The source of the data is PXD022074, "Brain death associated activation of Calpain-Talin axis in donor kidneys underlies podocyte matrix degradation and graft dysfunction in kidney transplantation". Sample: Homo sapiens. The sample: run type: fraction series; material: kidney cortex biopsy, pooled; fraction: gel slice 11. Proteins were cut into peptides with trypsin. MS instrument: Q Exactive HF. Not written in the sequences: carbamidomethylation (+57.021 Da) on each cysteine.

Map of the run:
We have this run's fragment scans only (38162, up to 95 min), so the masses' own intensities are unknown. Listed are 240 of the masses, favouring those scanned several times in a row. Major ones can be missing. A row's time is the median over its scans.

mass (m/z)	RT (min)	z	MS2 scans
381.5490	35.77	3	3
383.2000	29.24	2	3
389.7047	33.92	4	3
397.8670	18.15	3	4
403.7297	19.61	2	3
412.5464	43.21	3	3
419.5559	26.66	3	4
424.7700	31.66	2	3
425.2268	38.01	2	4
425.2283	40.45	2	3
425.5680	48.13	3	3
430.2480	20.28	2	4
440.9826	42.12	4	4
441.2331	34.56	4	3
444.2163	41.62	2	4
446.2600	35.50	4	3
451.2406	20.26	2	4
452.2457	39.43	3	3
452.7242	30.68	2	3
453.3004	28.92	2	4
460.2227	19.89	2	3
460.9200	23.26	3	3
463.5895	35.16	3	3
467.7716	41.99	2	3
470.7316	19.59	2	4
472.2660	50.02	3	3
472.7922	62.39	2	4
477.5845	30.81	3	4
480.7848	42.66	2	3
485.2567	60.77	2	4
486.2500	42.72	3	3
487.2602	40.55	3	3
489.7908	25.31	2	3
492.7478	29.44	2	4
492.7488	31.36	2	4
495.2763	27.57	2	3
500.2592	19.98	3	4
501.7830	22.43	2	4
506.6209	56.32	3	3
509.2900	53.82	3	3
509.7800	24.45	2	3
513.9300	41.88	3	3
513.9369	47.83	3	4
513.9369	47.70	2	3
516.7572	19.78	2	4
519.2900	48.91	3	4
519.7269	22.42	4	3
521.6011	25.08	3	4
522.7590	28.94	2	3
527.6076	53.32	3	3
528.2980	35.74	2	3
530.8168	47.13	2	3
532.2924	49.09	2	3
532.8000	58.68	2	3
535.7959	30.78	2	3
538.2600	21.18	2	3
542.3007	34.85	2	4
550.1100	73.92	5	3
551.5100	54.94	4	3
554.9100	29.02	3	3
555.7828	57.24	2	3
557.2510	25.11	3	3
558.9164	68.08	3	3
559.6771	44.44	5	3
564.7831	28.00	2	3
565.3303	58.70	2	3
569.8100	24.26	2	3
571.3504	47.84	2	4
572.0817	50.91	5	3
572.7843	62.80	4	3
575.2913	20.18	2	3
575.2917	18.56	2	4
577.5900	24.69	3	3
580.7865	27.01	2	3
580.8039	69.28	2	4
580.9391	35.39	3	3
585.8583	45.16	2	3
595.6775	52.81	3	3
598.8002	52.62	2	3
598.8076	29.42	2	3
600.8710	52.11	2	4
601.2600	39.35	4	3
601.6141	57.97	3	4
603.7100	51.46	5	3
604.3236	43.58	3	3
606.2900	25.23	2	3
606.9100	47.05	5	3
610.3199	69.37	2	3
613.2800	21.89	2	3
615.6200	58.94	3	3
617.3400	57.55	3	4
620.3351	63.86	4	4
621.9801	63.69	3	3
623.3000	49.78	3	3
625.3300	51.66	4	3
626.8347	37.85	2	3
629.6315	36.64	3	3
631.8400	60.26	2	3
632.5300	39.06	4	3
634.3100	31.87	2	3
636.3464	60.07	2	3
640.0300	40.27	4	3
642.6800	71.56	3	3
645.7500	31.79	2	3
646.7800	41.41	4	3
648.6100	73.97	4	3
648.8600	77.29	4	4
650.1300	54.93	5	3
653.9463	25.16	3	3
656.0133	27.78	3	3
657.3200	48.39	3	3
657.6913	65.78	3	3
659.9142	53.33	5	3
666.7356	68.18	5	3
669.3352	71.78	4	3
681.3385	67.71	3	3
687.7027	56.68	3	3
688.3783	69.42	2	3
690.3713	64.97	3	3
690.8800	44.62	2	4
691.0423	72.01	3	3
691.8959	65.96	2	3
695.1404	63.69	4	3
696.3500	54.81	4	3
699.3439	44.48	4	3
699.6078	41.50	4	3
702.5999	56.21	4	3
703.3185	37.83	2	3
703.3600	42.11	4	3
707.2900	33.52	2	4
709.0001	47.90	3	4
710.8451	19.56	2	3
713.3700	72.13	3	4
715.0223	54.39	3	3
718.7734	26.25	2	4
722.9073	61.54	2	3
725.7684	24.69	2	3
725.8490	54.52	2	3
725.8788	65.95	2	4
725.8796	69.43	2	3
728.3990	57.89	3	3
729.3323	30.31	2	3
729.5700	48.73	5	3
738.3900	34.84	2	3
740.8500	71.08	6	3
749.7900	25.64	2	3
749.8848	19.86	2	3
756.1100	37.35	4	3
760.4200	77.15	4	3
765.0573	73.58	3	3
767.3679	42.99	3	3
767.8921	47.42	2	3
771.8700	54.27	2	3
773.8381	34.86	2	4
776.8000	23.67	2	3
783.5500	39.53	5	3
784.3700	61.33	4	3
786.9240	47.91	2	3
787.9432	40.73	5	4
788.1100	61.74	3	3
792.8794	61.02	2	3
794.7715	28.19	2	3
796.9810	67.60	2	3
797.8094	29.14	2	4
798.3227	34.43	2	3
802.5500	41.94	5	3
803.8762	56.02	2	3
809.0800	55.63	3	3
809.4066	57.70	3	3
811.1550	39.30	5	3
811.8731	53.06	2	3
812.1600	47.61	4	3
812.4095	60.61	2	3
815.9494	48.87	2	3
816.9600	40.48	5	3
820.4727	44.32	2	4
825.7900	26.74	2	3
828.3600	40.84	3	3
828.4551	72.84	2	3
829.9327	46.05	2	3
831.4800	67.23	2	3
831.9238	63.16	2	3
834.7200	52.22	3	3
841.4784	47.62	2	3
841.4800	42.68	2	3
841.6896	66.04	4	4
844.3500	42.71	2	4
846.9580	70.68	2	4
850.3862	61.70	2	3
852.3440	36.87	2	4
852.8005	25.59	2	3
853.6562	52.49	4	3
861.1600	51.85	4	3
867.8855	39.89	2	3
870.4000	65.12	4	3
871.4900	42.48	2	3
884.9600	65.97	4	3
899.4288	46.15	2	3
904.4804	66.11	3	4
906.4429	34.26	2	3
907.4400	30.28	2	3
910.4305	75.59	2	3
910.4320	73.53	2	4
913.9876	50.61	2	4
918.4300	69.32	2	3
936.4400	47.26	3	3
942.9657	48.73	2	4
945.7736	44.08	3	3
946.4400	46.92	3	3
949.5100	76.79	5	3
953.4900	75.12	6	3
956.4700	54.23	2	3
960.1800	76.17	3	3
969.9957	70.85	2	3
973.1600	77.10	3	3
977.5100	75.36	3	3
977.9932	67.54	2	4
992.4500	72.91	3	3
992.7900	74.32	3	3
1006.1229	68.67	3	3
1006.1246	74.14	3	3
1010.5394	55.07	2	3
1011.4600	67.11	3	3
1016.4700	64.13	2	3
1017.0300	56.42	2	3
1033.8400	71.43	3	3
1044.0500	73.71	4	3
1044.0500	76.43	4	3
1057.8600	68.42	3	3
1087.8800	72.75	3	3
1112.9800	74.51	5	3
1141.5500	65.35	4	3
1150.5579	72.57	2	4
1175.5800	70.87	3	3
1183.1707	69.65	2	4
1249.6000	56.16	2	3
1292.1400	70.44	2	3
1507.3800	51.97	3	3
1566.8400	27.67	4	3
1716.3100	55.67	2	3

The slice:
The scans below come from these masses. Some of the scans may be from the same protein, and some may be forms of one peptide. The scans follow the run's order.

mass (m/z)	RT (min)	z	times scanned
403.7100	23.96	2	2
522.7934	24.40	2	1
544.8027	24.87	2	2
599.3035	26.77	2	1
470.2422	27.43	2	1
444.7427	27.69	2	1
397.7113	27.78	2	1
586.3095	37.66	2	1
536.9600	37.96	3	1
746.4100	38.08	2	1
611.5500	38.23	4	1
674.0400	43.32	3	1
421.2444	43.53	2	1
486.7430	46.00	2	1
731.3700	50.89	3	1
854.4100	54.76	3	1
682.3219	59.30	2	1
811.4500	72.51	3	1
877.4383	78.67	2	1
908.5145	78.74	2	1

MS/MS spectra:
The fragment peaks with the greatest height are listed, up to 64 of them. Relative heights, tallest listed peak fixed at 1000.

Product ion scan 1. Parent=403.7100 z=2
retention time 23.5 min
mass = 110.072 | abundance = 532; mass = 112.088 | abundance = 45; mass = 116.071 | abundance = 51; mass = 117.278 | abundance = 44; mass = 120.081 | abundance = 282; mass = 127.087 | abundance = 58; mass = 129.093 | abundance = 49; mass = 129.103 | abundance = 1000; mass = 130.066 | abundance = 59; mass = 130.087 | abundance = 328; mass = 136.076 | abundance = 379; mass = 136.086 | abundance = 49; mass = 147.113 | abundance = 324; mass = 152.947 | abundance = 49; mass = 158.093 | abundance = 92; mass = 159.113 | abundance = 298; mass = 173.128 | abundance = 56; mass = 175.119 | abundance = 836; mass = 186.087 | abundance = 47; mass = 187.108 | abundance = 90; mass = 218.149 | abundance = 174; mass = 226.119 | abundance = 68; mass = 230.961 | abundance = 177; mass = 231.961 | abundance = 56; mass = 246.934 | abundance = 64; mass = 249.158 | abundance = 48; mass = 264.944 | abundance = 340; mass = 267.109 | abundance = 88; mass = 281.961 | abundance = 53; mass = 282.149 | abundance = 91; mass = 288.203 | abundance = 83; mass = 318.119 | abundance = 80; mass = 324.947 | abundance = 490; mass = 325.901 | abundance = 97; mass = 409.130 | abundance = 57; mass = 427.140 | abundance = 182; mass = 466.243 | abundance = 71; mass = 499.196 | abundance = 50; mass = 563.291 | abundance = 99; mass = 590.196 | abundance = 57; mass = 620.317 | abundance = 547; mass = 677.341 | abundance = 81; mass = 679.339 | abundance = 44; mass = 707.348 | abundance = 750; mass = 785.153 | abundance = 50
Ion assignments: y(1) +R = 175.119, y(3) +QY = 466.243, y(4) +P = 563.291, y(4)²⁺ = 282.149, y(5) +G = 620.317, y(6) +S = 707.348, b(2) +VS = 187.108, y(1)-NH3 = 158.093, b(3)-H2O = 226.119, a(2) = 159.113, immonium R-NH3 = 112.088, immonium Y = 136.076
Leading candidate: VSGPQYR
Probability correct: 98%

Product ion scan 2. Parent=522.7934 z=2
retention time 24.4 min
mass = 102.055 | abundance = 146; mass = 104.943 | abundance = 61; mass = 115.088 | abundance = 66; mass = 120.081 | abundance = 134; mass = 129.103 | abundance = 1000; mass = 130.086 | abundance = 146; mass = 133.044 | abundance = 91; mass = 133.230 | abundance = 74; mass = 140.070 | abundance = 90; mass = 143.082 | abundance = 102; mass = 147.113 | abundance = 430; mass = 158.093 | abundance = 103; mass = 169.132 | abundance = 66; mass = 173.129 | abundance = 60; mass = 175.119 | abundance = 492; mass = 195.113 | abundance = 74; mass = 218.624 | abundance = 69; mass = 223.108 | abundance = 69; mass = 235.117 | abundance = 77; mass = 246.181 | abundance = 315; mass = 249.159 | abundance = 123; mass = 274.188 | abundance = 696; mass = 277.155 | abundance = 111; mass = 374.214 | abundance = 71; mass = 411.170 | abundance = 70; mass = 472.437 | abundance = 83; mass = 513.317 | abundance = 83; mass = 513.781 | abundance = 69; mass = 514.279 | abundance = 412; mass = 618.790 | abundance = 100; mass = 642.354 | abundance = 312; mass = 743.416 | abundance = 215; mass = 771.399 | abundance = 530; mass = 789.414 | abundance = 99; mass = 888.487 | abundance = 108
Ion assignments: y(1) +R = 175.119, y(2) +V = 274.188, y(7) = 789.414, y(8) +V = 888.487, b(5) = 513.317, b(6) +E = 642.354, b(7) +E = 771.399, y(1)-NH3 = 158.093, parent-H2O²⁺ = 513.781, parent-NH3²⁺ = 514.279, immonium E = 102.055
Leading candidate: RVSAVEEVR
Probability correct: 99%

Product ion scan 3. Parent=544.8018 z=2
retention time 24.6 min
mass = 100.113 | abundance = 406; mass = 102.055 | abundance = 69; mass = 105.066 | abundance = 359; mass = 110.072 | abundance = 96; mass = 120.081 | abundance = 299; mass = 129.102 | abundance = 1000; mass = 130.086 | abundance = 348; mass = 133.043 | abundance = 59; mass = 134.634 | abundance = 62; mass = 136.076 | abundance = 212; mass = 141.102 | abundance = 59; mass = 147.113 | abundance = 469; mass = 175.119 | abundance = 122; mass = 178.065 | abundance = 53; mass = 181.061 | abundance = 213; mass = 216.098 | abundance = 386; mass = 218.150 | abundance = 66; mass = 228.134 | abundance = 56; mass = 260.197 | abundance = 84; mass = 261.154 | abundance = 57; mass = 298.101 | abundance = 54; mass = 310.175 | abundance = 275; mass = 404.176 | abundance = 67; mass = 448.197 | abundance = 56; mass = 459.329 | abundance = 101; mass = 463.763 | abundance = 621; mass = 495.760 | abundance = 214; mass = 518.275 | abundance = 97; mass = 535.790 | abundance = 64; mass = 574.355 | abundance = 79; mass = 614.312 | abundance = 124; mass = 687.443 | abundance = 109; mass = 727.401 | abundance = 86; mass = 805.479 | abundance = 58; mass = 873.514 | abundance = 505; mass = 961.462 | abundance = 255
Ion assignments: y(1) +K = 147.113, y(2) +I = 260.197, y(4) +KA = 459.329, y(5) +D = 574.355, y(6) +I = 687.443, b(2) +SQ = 216.098, y(1)-H2O = 129.102, y(1)-NH3 = 130.086, parent-H2O²⁺ = 535.790, immonium E = 102.055
Leading candidate: SQGEIDKAIK
Probability correct: 99%

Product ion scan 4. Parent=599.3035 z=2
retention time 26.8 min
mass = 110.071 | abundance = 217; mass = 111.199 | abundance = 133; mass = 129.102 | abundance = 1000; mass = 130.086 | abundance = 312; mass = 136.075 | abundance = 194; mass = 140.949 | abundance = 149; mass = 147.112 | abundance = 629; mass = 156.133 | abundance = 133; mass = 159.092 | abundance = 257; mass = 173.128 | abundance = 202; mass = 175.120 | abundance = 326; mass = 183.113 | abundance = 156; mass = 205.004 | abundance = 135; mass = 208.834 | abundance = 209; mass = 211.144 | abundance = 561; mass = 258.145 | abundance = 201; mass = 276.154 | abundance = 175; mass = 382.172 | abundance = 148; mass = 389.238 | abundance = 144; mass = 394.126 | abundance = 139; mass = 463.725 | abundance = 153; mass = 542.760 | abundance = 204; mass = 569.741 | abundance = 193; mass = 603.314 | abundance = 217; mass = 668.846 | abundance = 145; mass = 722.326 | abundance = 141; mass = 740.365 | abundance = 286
Ion assignments: y(1) +K = 147.112, y(3) +EL = 389.238, b(2) +KE = 258.145, b(6) = 722.326, y(1)-H2O = 129.102, y(1)-NH3 = 130.086
Leading candidate: KEFETSSELK
Probability correct: 75%

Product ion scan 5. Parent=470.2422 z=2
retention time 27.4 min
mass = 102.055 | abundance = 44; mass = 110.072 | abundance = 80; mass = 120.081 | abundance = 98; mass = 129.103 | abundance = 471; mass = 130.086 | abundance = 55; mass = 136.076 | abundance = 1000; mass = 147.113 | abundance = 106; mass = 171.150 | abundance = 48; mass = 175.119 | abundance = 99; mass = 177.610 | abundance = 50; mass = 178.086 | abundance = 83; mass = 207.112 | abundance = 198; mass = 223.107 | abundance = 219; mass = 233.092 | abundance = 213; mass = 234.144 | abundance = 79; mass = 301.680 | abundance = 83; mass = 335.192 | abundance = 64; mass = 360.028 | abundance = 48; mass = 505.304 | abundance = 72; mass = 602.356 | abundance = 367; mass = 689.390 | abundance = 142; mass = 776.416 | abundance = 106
Ion assignments: y(1) +K = 147.113, y(2) +S = 234.144, y(3) +T = 335.192, y(5) +GL = 505.304, y(6) +P = 602.356, y(6)²⁺ = 301.680, y(7) +S = 689.390, y(8) +S = 776.416, y(1)-H2O = 129.103, y(1)-NH3 = 130.086, b(2)-H2O = 233.092, a(2) = 223.107, immonium Y = 136.076
Leading candidate: YSSPGLTSK
Probability correct: 99%

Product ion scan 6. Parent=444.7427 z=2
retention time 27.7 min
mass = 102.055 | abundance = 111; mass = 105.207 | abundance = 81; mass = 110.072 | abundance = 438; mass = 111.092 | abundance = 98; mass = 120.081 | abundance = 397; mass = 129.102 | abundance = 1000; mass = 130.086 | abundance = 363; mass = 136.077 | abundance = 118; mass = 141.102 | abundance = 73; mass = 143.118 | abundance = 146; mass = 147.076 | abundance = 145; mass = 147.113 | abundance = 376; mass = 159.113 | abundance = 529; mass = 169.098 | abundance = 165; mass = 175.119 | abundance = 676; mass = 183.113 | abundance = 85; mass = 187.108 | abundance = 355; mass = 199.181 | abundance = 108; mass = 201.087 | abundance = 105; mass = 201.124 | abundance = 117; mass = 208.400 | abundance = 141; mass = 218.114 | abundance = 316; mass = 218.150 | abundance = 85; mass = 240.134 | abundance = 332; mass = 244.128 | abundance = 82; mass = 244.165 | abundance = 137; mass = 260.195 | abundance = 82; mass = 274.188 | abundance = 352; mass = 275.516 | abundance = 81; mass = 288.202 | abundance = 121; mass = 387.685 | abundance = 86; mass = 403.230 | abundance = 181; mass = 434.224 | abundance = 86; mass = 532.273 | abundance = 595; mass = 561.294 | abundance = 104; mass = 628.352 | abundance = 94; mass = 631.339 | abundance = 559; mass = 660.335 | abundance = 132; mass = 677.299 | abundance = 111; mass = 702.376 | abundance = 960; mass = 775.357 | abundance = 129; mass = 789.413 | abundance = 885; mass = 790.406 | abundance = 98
Against scan 2, the neutral mass is about 156.10 Da lighter. Shared peaks include that scan's y(1), y(2) and y(7).
Ion assignments: y(1) +R = 175.119, y(2) +V = 274.188, y(3) +E = 403.230, y(4) +E = 532.273, y(5) +V = 631.339, y(6) +A = 702.376, y(7) +S = 789.413, b(2) +VS = 187.108, b(2)-H2O = 169.098, b(3)-H2O = 240.134, a(2) = 159.113, immonium E = 102.055
Leading candidate: VSAVEEVR
Probability correct: 99%

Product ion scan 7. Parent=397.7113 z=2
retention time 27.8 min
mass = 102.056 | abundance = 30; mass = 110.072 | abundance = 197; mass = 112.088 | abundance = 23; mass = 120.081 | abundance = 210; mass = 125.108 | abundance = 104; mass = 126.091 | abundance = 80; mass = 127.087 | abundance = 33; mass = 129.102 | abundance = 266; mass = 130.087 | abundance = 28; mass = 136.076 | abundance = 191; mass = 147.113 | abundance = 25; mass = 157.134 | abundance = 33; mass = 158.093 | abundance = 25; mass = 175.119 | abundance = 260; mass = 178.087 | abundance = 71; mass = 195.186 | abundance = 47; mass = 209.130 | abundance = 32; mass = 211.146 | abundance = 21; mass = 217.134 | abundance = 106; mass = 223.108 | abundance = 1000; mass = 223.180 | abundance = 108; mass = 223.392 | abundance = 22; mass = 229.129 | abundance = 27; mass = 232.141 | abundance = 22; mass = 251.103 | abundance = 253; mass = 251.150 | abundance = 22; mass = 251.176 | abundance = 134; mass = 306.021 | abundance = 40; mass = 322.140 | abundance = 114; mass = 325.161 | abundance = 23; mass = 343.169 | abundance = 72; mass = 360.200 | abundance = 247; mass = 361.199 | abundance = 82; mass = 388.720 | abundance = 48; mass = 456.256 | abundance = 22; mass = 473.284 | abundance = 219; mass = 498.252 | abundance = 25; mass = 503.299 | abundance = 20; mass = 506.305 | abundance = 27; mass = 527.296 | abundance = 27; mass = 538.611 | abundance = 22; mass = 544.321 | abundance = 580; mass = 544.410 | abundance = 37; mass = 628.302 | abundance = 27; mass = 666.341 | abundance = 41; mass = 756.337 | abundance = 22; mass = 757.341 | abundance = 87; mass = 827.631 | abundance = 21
Ion assignments: y(1) +R = 175.119, y(4) +GGA = 360.200, y(5) +L = 473.284, y(6) +A = 544.321, b(2) +SY = 251.103, b(3) +A = 322.140, y(1)-NH3 = 158.093, y(2)-NH3 = 229.129, y(4)-NH3 = 343.169, y(5)-NH3 = 456.256, y(6)-NH3 = 527.296, a(2) = 223.108, immonium R-NH3 = 112.088, immonium Y = 136.076
Leading candidate: SYALGGAR
Probability correct: 99%

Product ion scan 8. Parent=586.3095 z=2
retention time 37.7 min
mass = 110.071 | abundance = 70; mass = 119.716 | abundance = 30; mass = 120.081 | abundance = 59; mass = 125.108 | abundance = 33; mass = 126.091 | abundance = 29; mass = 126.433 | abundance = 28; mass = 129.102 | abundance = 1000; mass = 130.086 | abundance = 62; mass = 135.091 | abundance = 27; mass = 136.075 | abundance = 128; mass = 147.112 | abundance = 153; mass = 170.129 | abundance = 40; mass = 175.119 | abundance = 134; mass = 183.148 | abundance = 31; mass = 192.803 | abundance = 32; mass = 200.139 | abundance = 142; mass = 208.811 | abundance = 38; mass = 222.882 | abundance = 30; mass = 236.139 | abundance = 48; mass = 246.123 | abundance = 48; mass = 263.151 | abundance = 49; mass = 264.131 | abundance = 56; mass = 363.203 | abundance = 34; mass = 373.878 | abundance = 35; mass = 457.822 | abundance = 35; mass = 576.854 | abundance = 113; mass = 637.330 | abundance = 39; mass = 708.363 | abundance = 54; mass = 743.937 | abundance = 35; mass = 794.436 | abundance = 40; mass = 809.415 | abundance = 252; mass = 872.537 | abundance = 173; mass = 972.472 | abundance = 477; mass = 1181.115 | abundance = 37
Ion assignments: y(1) +R = 175.119, y(5) = 637.330, y(6) +A = 708.363, y(7) +T = 809.415, y(8) +Y = 972.472, b(2) +AK = 200.139, b(3) +Y = 363.203, immonium F = 120.081, immonium Y = 136.075
Leading candidate: AKYTASDLFR
Probability correct: 99%

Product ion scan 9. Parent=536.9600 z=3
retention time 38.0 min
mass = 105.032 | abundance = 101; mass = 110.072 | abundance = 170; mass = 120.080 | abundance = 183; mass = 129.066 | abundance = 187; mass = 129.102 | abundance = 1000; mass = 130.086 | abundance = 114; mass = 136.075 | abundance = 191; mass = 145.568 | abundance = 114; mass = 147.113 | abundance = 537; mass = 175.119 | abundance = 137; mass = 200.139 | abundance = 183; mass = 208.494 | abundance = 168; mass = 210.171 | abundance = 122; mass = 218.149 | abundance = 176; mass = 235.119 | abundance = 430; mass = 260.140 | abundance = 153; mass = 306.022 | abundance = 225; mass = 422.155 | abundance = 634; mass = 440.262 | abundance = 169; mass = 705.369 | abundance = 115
Ion assignments: none
Leading candidate: unassigned

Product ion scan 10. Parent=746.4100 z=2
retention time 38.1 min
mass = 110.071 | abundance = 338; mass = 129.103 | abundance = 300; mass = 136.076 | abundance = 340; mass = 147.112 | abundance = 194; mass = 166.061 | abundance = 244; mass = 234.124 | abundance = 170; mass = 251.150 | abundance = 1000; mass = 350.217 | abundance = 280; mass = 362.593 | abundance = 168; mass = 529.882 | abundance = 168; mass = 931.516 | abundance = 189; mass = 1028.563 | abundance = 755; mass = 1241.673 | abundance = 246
Ion assignments: y(1) +K = 147.112, y(9) = 931.516, y(10) +P = 1028.563, y(12) +VN = 1241.673, b(2) +IH = 251.150, b(3) +V = 350.217, y(1)-H2O = 129.103, immonium H = 110.071
Leading candidate: IHVNPPAEVSTSLK
Probability correct: 90%

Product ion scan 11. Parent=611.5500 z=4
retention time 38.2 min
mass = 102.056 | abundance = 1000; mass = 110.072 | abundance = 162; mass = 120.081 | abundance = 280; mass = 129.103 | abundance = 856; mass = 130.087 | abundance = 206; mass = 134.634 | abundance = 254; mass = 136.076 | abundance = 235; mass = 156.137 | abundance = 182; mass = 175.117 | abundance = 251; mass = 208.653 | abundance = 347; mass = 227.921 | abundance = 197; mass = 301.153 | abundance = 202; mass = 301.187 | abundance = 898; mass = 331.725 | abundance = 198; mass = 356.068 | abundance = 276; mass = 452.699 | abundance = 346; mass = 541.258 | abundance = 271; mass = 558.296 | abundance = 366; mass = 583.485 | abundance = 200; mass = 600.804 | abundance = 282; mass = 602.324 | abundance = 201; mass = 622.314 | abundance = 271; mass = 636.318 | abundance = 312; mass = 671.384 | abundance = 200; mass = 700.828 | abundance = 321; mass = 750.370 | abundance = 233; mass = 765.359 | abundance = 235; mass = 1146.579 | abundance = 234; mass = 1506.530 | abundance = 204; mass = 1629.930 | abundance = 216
Ion assignments: y(3) +GPK = 301.187, y(5) +QE = 558.296, y(6) +I = 671.384, b(10)²⁺ = 600.804, b(11)²⁺ +A = 636.318, b(12)²⁺ +E = 700.828, b(13)²⁺ +E = 765.359, y(1)-H2O = 129.103, y(1)-NH3 = 130.087, y(5)-NH3 = 541.258, immonium E = 102.056
Leading candidate: NSKEERIDLDAEEENIQEGPK
Probability correct: 90%

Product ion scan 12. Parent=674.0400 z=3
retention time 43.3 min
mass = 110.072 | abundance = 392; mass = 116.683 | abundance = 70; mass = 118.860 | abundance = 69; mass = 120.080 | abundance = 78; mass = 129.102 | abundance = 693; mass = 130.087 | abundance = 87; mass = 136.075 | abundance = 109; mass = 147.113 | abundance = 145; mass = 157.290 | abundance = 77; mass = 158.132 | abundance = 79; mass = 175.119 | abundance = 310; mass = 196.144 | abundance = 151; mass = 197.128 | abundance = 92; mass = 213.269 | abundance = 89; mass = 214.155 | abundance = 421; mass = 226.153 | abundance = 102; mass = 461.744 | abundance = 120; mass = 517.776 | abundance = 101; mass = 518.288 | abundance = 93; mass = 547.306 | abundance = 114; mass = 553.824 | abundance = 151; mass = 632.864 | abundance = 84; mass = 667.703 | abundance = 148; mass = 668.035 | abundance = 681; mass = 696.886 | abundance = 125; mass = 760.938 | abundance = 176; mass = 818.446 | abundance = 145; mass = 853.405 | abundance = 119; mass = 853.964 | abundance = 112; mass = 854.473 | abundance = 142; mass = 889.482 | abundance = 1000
Ion assignments: none
Leading candidate: unknown

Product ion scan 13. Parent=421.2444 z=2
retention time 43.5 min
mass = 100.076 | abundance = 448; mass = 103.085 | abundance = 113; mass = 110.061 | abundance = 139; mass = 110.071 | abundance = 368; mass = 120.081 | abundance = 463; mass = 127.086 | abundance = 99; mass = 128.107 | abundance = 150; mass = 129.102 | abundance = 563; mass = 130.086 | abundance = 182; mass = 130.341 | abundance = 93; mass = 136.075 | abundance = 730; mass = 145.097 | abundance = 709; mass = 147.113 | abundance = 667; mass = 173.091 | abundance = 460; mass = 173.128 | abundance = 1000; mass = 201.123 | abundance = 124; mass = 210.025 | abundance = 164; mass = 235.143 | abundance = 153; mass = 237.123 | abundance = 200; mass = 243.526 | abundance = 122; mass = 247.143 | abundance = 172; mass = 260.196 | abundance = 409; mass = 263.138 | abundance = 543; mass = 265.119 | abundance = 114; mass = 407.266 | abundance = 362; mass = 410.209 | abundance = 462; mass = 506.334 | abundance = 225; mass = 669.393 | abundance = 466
Ion assignments: y(1) +K = 147.113, y(2) +L = 260.196, y(3) +F = 407.266, y(4) +V = 506.334, y(5) +Y = 669.393, b(2) +AT = 173.091, y(1)-H2O = 129.102, y(1)-NH3 = 130.086, a(2) = 145.097, int YV-CO = 235.143, int TY-CO = 237.123, int VF = 247.143, int YV = 263.138, int TY = 265.119, int YVF = 410.209, immonium F = 120.081, immonium Y = 136.075
Leading candidate: ATYVFLK
Probability correct: 99%

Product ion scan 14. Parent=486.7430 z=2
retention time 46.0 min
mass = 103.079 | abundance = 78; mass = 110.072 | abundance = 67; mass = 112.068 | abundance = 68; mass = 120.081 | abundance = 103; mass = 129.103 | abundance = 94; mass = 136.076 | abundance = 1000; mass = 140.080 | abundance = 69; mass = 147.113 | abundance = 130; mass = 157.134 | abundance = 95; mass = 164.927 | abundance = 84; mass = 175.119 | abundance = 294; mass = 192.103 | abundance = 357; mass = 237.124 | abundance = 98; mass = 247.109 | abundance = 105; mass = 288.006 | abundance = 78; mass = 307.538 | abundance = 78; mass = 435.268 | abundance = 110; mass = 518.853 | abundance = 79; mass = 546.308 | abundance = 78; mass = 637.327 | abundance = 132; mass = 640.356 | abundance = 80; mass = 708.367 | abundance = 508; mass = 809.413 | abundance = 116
Relative to scan 8, the neutral mass is about 199.13 Da lighter. Recurring here: that scan's y(1), y(5), y(6) and y(7).
Ion assignments: y(1) +R = 175.119, y(3) +LF = 435.268, y(5) +SD = 637.327, y(6) +A = 708.367, y(7) +T = 809.413, b(2)-H2O = 247.109, a(2) = 237.124, immonium F = 120.081, immonium Y = 136.076
Leading candidate: YTASDLFR
Probability correct: 99%

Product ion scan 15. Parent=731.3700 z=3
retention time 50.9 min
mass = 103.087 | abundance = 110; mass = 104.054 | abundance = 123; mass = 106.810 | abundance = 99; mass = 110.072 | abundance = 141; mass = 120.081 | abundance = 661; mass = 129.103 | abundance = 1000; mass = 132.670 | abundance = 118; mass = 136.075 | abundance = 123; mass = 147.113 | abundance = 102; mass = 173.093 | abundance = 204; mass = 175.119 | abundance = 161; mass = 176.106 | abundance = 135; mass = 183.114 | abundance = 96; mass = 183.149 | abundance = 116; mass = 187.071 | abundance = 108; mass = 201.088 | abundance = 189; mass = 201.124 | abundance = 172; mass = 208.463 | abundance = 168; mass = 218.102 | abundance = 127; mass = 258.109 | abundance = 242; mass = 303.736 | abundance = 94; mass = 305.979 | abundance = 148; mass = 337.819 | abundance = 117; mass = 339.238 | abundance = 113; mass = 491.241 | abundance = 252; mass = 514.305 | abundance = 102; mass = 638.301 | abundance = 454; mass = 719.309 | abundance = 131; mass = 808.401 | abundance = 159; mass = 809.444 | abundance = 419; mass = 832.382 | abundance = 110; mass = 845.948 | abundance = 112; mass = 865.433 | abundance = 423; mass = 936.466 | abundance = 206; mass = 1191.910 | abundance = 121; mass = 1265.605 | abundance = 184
Ion assignments: y(1) +R = 175.119, y(4) +AMN = 491.241, y(5) +F = 638.301, y(7) +GL = 808.401, y(8) +G = 865.433, y(9) +A = 936.466, y(12) +PTM = 1265.605, y(16)²⁺ = 845.948, b(2) +AE = 201.088, b(3) +G = 258.109, a(2) = 173.093, int EG = 187.071, int PIK = 339.238, immonium M = 104.054, immonium F = 120.081
Leading candidate: AEGATAPIKSPTMAGGLFAMNR at M+1
Probability correct: 90%

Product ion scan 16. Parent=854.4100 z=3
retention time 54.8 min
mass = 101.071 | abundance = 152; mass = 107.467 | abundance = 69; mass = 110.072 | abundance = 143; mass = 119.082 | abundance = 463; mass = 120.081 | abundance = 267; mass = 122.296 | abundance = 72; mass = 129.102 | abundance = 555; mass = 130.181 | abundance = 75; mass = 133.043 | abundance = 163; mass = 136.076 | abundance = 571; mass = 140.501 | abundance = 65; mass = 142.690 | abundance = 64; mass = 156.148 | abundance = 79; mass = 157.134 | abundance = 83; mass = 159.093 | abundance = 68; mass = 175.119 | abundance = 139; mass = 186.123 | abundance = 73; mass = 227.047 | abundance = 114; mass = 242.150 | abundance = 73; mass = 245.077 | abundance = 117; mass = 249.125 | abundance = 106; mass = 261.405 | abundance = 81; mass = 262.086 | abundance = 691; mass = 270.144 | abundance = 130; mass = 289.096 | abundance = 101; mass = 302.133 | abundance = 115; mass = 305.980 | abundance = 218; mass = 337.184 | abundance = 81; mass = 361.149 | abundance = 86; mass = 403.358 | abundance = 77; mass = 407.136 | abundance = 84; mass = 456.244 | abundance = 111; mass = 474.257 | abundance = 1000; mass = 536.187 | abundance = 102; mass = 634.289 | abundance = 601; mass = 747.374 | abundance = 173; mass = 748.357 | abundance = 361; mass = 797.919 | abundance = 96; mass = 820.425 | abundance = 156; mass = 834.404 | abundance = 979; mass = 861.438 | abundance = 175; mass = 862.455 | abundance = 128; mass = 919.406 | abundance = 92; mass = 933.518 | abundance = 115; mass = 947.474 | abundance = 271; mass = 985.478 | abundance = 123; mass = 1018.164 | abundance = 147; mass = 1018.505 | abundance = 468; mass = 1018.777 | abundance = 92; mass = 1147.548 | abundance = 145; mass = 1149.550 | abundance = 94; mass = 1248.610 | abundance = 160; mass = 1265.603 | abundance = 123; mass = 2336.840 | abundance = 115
Ion assignments: none
Leading candidate: unknown

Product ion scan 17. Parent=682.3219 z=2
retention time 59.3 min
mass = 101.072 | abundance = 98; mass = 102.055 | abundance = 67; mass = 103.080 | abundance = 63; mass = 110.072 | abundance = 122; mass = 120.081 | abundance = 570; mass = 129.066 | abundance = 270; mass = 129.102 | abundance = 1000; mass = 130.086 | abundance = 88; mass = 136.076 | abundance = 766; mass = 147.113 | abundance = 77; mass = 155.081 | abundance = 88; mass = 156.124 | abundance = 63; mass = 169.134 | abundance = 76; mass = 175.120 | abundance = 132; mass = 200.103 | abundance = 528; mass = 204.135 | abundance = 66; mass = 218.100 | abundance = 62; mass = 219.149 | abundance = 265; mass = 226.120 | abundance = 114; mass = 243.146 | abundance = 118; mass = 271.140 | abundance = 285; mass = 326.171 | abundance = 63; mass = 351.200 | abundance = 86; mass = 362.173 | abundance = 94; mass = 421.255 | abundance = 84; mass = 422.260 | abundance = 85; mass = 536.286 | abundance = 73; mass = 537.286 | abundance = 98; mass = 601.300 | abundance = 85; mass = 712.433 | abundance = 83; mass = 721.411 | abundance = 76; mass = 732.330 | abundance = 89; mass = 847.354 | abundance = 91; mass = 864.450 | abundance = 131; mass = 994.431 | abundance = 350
Ion assignments: y(1) +K = 147.113, y(2) +G = 204.135, y(3) +F = 351.200, y(5) +SY = 601.300, y(6) +M = 732.330, y(7) +D = 847.354, y(8) +F = 994.431, b(2) +GA = 129.066, b(3) +A = 200.103, b(4) +A = 271.140, y(1)-H2O = 129.102, y(1)-NH3 = 130.086, a(2) = 101.072, a(4) = 243.146, int VFD = 362.173, immonium F = 120.081, immonium Y = 136.076
Leading candidate: GAAAVFDMSYFGK
Probability correct: 99%

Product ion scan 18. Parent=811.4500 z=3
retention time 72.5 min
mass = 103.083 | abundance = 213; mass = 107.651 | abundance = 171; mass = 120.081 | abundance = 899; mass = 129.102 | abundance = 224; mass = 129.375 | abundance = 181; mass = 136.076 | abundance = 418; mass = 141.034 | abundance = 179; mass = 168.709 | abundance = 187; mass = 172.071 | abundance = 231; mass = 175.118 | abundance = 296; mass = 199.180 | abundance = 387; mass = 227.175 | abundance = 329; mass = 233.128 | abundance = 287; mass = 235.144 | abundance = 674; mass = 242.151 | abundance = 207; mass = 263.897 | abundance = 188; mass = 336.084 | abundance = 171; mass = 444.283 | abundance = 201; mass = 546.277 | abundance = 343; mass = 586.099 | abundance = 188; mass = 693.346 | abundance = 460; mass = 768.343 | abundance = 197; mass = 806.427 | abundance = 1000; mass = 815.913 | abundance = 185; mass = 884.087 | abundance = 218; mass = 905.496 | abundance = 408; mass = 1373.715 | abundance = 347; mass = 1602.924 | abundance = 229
Ion assignments: y(1) +R = 175.118, y(4) +YHA = 546.277, y(5) +F = 693.346, y(6) +L = 806.427, y(7) +V = 905.496, y(12) = 1373.715, b(2) +LL = 227.175, y(14)-H2O²⁺ = 815.913, a(2) = 199.180, int NG = 172.071, int LQ = 242.151, immonium F = 120.081, immonium Y = 136.076
Leading candidate: LLAPFLQQFPNGSLVLFYHAR at M+1
Probability correct: 85%

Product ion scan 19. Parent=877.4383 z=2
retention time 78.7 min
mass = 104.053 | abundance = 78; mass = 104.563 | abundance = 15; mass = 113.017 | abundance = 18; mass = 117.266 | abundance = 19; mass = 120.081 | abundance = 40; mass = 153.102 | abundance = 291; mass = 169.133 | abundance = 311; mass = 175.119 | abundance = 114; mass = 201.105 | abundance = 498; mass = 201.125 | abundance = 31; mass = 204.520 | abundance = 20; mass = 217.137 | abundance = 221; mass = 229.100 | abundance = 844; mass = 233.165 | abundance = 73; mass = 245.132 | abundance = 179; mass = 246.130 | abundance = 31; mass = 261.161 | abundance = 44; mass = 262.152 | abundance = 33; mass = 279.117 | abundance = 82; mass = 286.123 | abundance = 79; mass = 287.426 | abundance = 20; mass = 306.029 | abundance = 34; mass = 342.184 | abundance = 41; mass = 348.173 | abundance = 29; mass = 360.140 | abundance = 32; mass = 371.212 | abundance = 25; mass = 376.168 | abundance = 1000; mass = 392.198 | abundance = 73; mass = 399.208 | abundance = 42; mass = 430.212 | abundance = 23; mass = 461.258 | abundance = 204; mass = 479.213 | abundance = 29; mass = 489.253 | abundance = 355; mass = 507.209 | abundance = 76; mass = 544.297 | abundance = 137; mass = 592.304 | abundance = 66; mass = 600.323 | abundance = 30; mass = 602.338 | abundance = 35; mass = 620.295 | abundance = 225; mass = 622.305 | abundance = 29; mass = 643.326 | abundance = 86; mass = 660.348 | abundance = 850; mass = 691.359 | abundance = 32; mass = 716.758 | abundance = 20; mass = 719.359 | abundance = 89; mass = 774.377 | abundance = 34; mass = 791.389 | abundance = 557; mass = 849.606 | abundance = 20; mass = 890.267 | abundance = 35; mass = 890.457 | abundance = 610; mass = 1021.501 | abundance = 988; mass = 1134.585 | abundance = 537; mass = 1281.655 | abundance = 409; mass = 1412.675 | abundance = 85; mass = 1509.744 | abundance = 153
Ion assignments: y(1) +R = 175.119, y(2) +S = 262.152, y(6) = 660.348, y(7) +M = 791.389, y(8) +V = 890.457, y(9) +M = 1021.501, y(10) +I = 1134.585, y(11) +F = 1281.655, y(13) +PM = 1509.744, b(2) +LM = 245.132, b(3) +P = 342.184, b(5) +MF = 620.295, y(4)-NH3 = 489.253, y(6)-NH3 = 643.326, a(2) = 217.137, int MP-CO = 201.105, int IS = 201.125, int MP = 229.100, int FI-CO = 233.165, int FI = 261.161, int MF = 279.117, int MPG = 286.123, int MPM = 360.140, int PMF = 376.168, int MFI = 392.198, int PGMI = 399.208, int MPMF = 507.209, int PMFIMV = 719.359, immonium M = 104.053, immonium F = 120.081
Leading candidate: LMPMFIMVMPGMISR
Probability correct: 99%

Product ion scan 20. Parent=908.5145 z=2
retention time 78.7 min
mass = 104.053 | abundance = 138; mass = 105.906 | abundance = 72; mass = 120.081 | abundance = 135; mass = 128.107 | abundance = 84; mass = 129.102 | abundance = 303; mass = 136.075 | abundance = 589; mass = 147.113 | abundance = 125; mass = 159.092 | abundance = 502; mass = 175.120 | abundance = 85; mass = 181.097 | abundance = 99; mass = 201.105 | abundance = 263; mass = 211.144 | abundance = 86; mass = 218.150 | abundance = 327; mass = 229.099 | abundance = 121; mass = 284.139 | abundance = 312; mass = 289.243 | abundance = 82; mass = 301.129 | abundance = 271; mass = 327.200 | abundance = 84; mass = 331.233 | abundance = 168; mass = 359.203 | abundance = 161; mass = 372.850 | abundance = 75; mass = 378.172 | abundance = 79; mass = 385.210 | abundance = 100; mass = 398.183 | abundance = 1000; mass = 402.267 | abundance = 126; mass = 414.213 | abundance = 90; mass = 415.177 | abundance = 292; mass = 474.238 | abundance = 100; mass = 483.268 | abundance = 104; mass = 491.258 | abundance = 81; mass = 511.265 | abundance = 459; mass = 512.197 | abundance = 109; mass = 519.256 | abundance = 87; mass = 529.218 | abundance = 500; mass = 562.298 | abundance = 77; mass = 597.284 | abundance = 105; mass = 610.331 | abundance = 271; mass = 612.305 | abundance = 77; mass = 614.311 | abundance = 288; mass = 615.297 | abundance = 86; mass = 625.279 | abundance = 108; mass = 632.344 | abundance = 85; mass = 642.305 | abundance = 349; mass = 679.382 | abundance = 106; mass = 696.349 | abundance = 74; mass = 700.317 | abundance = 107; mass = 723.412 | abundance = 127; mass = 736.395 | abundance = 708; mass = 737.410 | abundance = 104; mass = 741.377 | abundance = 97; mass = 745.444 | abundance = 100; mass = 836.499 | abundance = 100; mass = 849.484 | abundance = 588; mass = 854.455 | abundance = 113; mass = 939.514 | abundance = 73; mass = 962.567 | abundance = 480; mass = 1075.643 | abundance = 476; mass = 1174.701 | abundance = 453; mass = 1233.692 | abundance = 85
Ion assignments: y(1) +K = 147.113, y(2) +A = 218.150, y(3) +L = 331.233, y(4) +A = 402.267, y(7) +GGY = 679.382, y(8) +G = 736.395, y(9) +L = 849.484, y(10) +L = 962.567, y(11) +L = 1075.643, y(12) +V = 1174.701, b(2) +MP = 229.099, b(3) +W = 415.177, b(4) +N = 529.218, b(5) +I = 642.305, b(6) +V = 741.377, b(7) +L = 854.455, y(1)-H2O = 129.102, b(4)-NH3 = 512.197, b(5)-NH3 = 625.279, b(12)-H2O = 1233.692, a(2) = 201.105, a(5) = 614.311, int PW = 284.139, int WN = 301.129, int NIV = 327.200, int PWN = 398.183, int WNI = 414.213, int PWNI = 511.265, int PWNIV = 610.331, int PWNIVL = 723.412, immonium M = 104.053, immonium Y = 136.075, immonium W = 159.092
Leading candidate: MPWNIVLLLGGGYALAK
Probability correct: 99%

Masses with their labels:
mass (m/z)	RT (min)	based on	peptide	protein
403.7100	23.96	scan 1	VSGPQYR	MAPKAP1
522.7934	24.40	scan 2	RVSAVEEVR	GGA2
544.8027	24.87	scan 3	SQGEIDKAIK	TTC39B
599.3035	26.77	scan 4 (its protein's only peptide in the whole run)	KEFETSSELK (uncertain)	ZNF236, if the peptide is right (rests on one peptide)
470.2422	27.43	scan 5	YSSPGLTSK	MAPKAP1
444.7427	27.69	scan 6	VSAVEEVR	GGA2
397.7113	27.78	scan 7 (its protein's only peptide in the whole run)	SYALGGAR	ZSCAN18 (rests on one peptide)
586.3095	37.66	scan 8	AKYTASDLFR	SLC22A8
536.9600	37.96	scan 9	unknown	-
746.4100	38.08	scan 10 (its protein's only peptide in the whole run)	IHVNPPAEVSTSLK	MGAT4A (rests on one peptide)
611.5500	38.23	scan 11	NSKEERIDLDAEEENIQEGPK	SLC5A1
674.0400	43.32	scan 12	unknown	-
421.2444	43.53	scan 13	ATYVFLK	TTC39B
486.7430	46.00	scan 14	YTASDLFR	SLC22A8
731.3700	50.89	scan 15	AEGATAPIKSPTMAGGLFAMNR at M+1	GALNT11
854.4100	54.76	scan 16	unknown	-
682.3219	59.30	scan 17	GAAAVFDMSYFGK	SARDH
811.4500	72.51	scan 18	LLAPFLQQFPNGSLVLFYHAR at M+1	TTC39B
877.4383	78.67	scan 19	LMPMFIMVMPGMISR	SLC5A1
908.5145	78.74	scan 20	MPWNIVLLLGGGYALAK	SLC13A2

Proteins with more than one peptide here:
- Scans 1 and 5: 2 peptides of Target of rapamycin complex 2 subunit MAPKAP1 (MAPKAP1, Q9BPZ7). These scans cover residues 268-276 and 318-324 of its 522 residues.
- Scans 2 and 6: 2 peptides of ADP-ribosylation factor-binding protein GGA2 (GGA2, Q9UJY4). These scans cover residues 231-239 of its 613 residues.
- Scans 3, 13 and 18: 3 peptides of Tetratricopeptide repeat protein 39B (TTC39B, Q5VTQ0). These scans cover residues 381-401, 466-472 and 638-647 of its 682 residues.
- Scans 8 and 14: 2 peptides of Organic anion transporter 3 (SLC22A8, Q8TCC7). These scans cover residues 310-319 of its 542 residues.
- Scans 11 and 19: 2 peptides of Sodium/glucose cotransporter 1 (SLC5A1, P13866). These scans cover residues 322-336 and 565-585 of its 664 residues.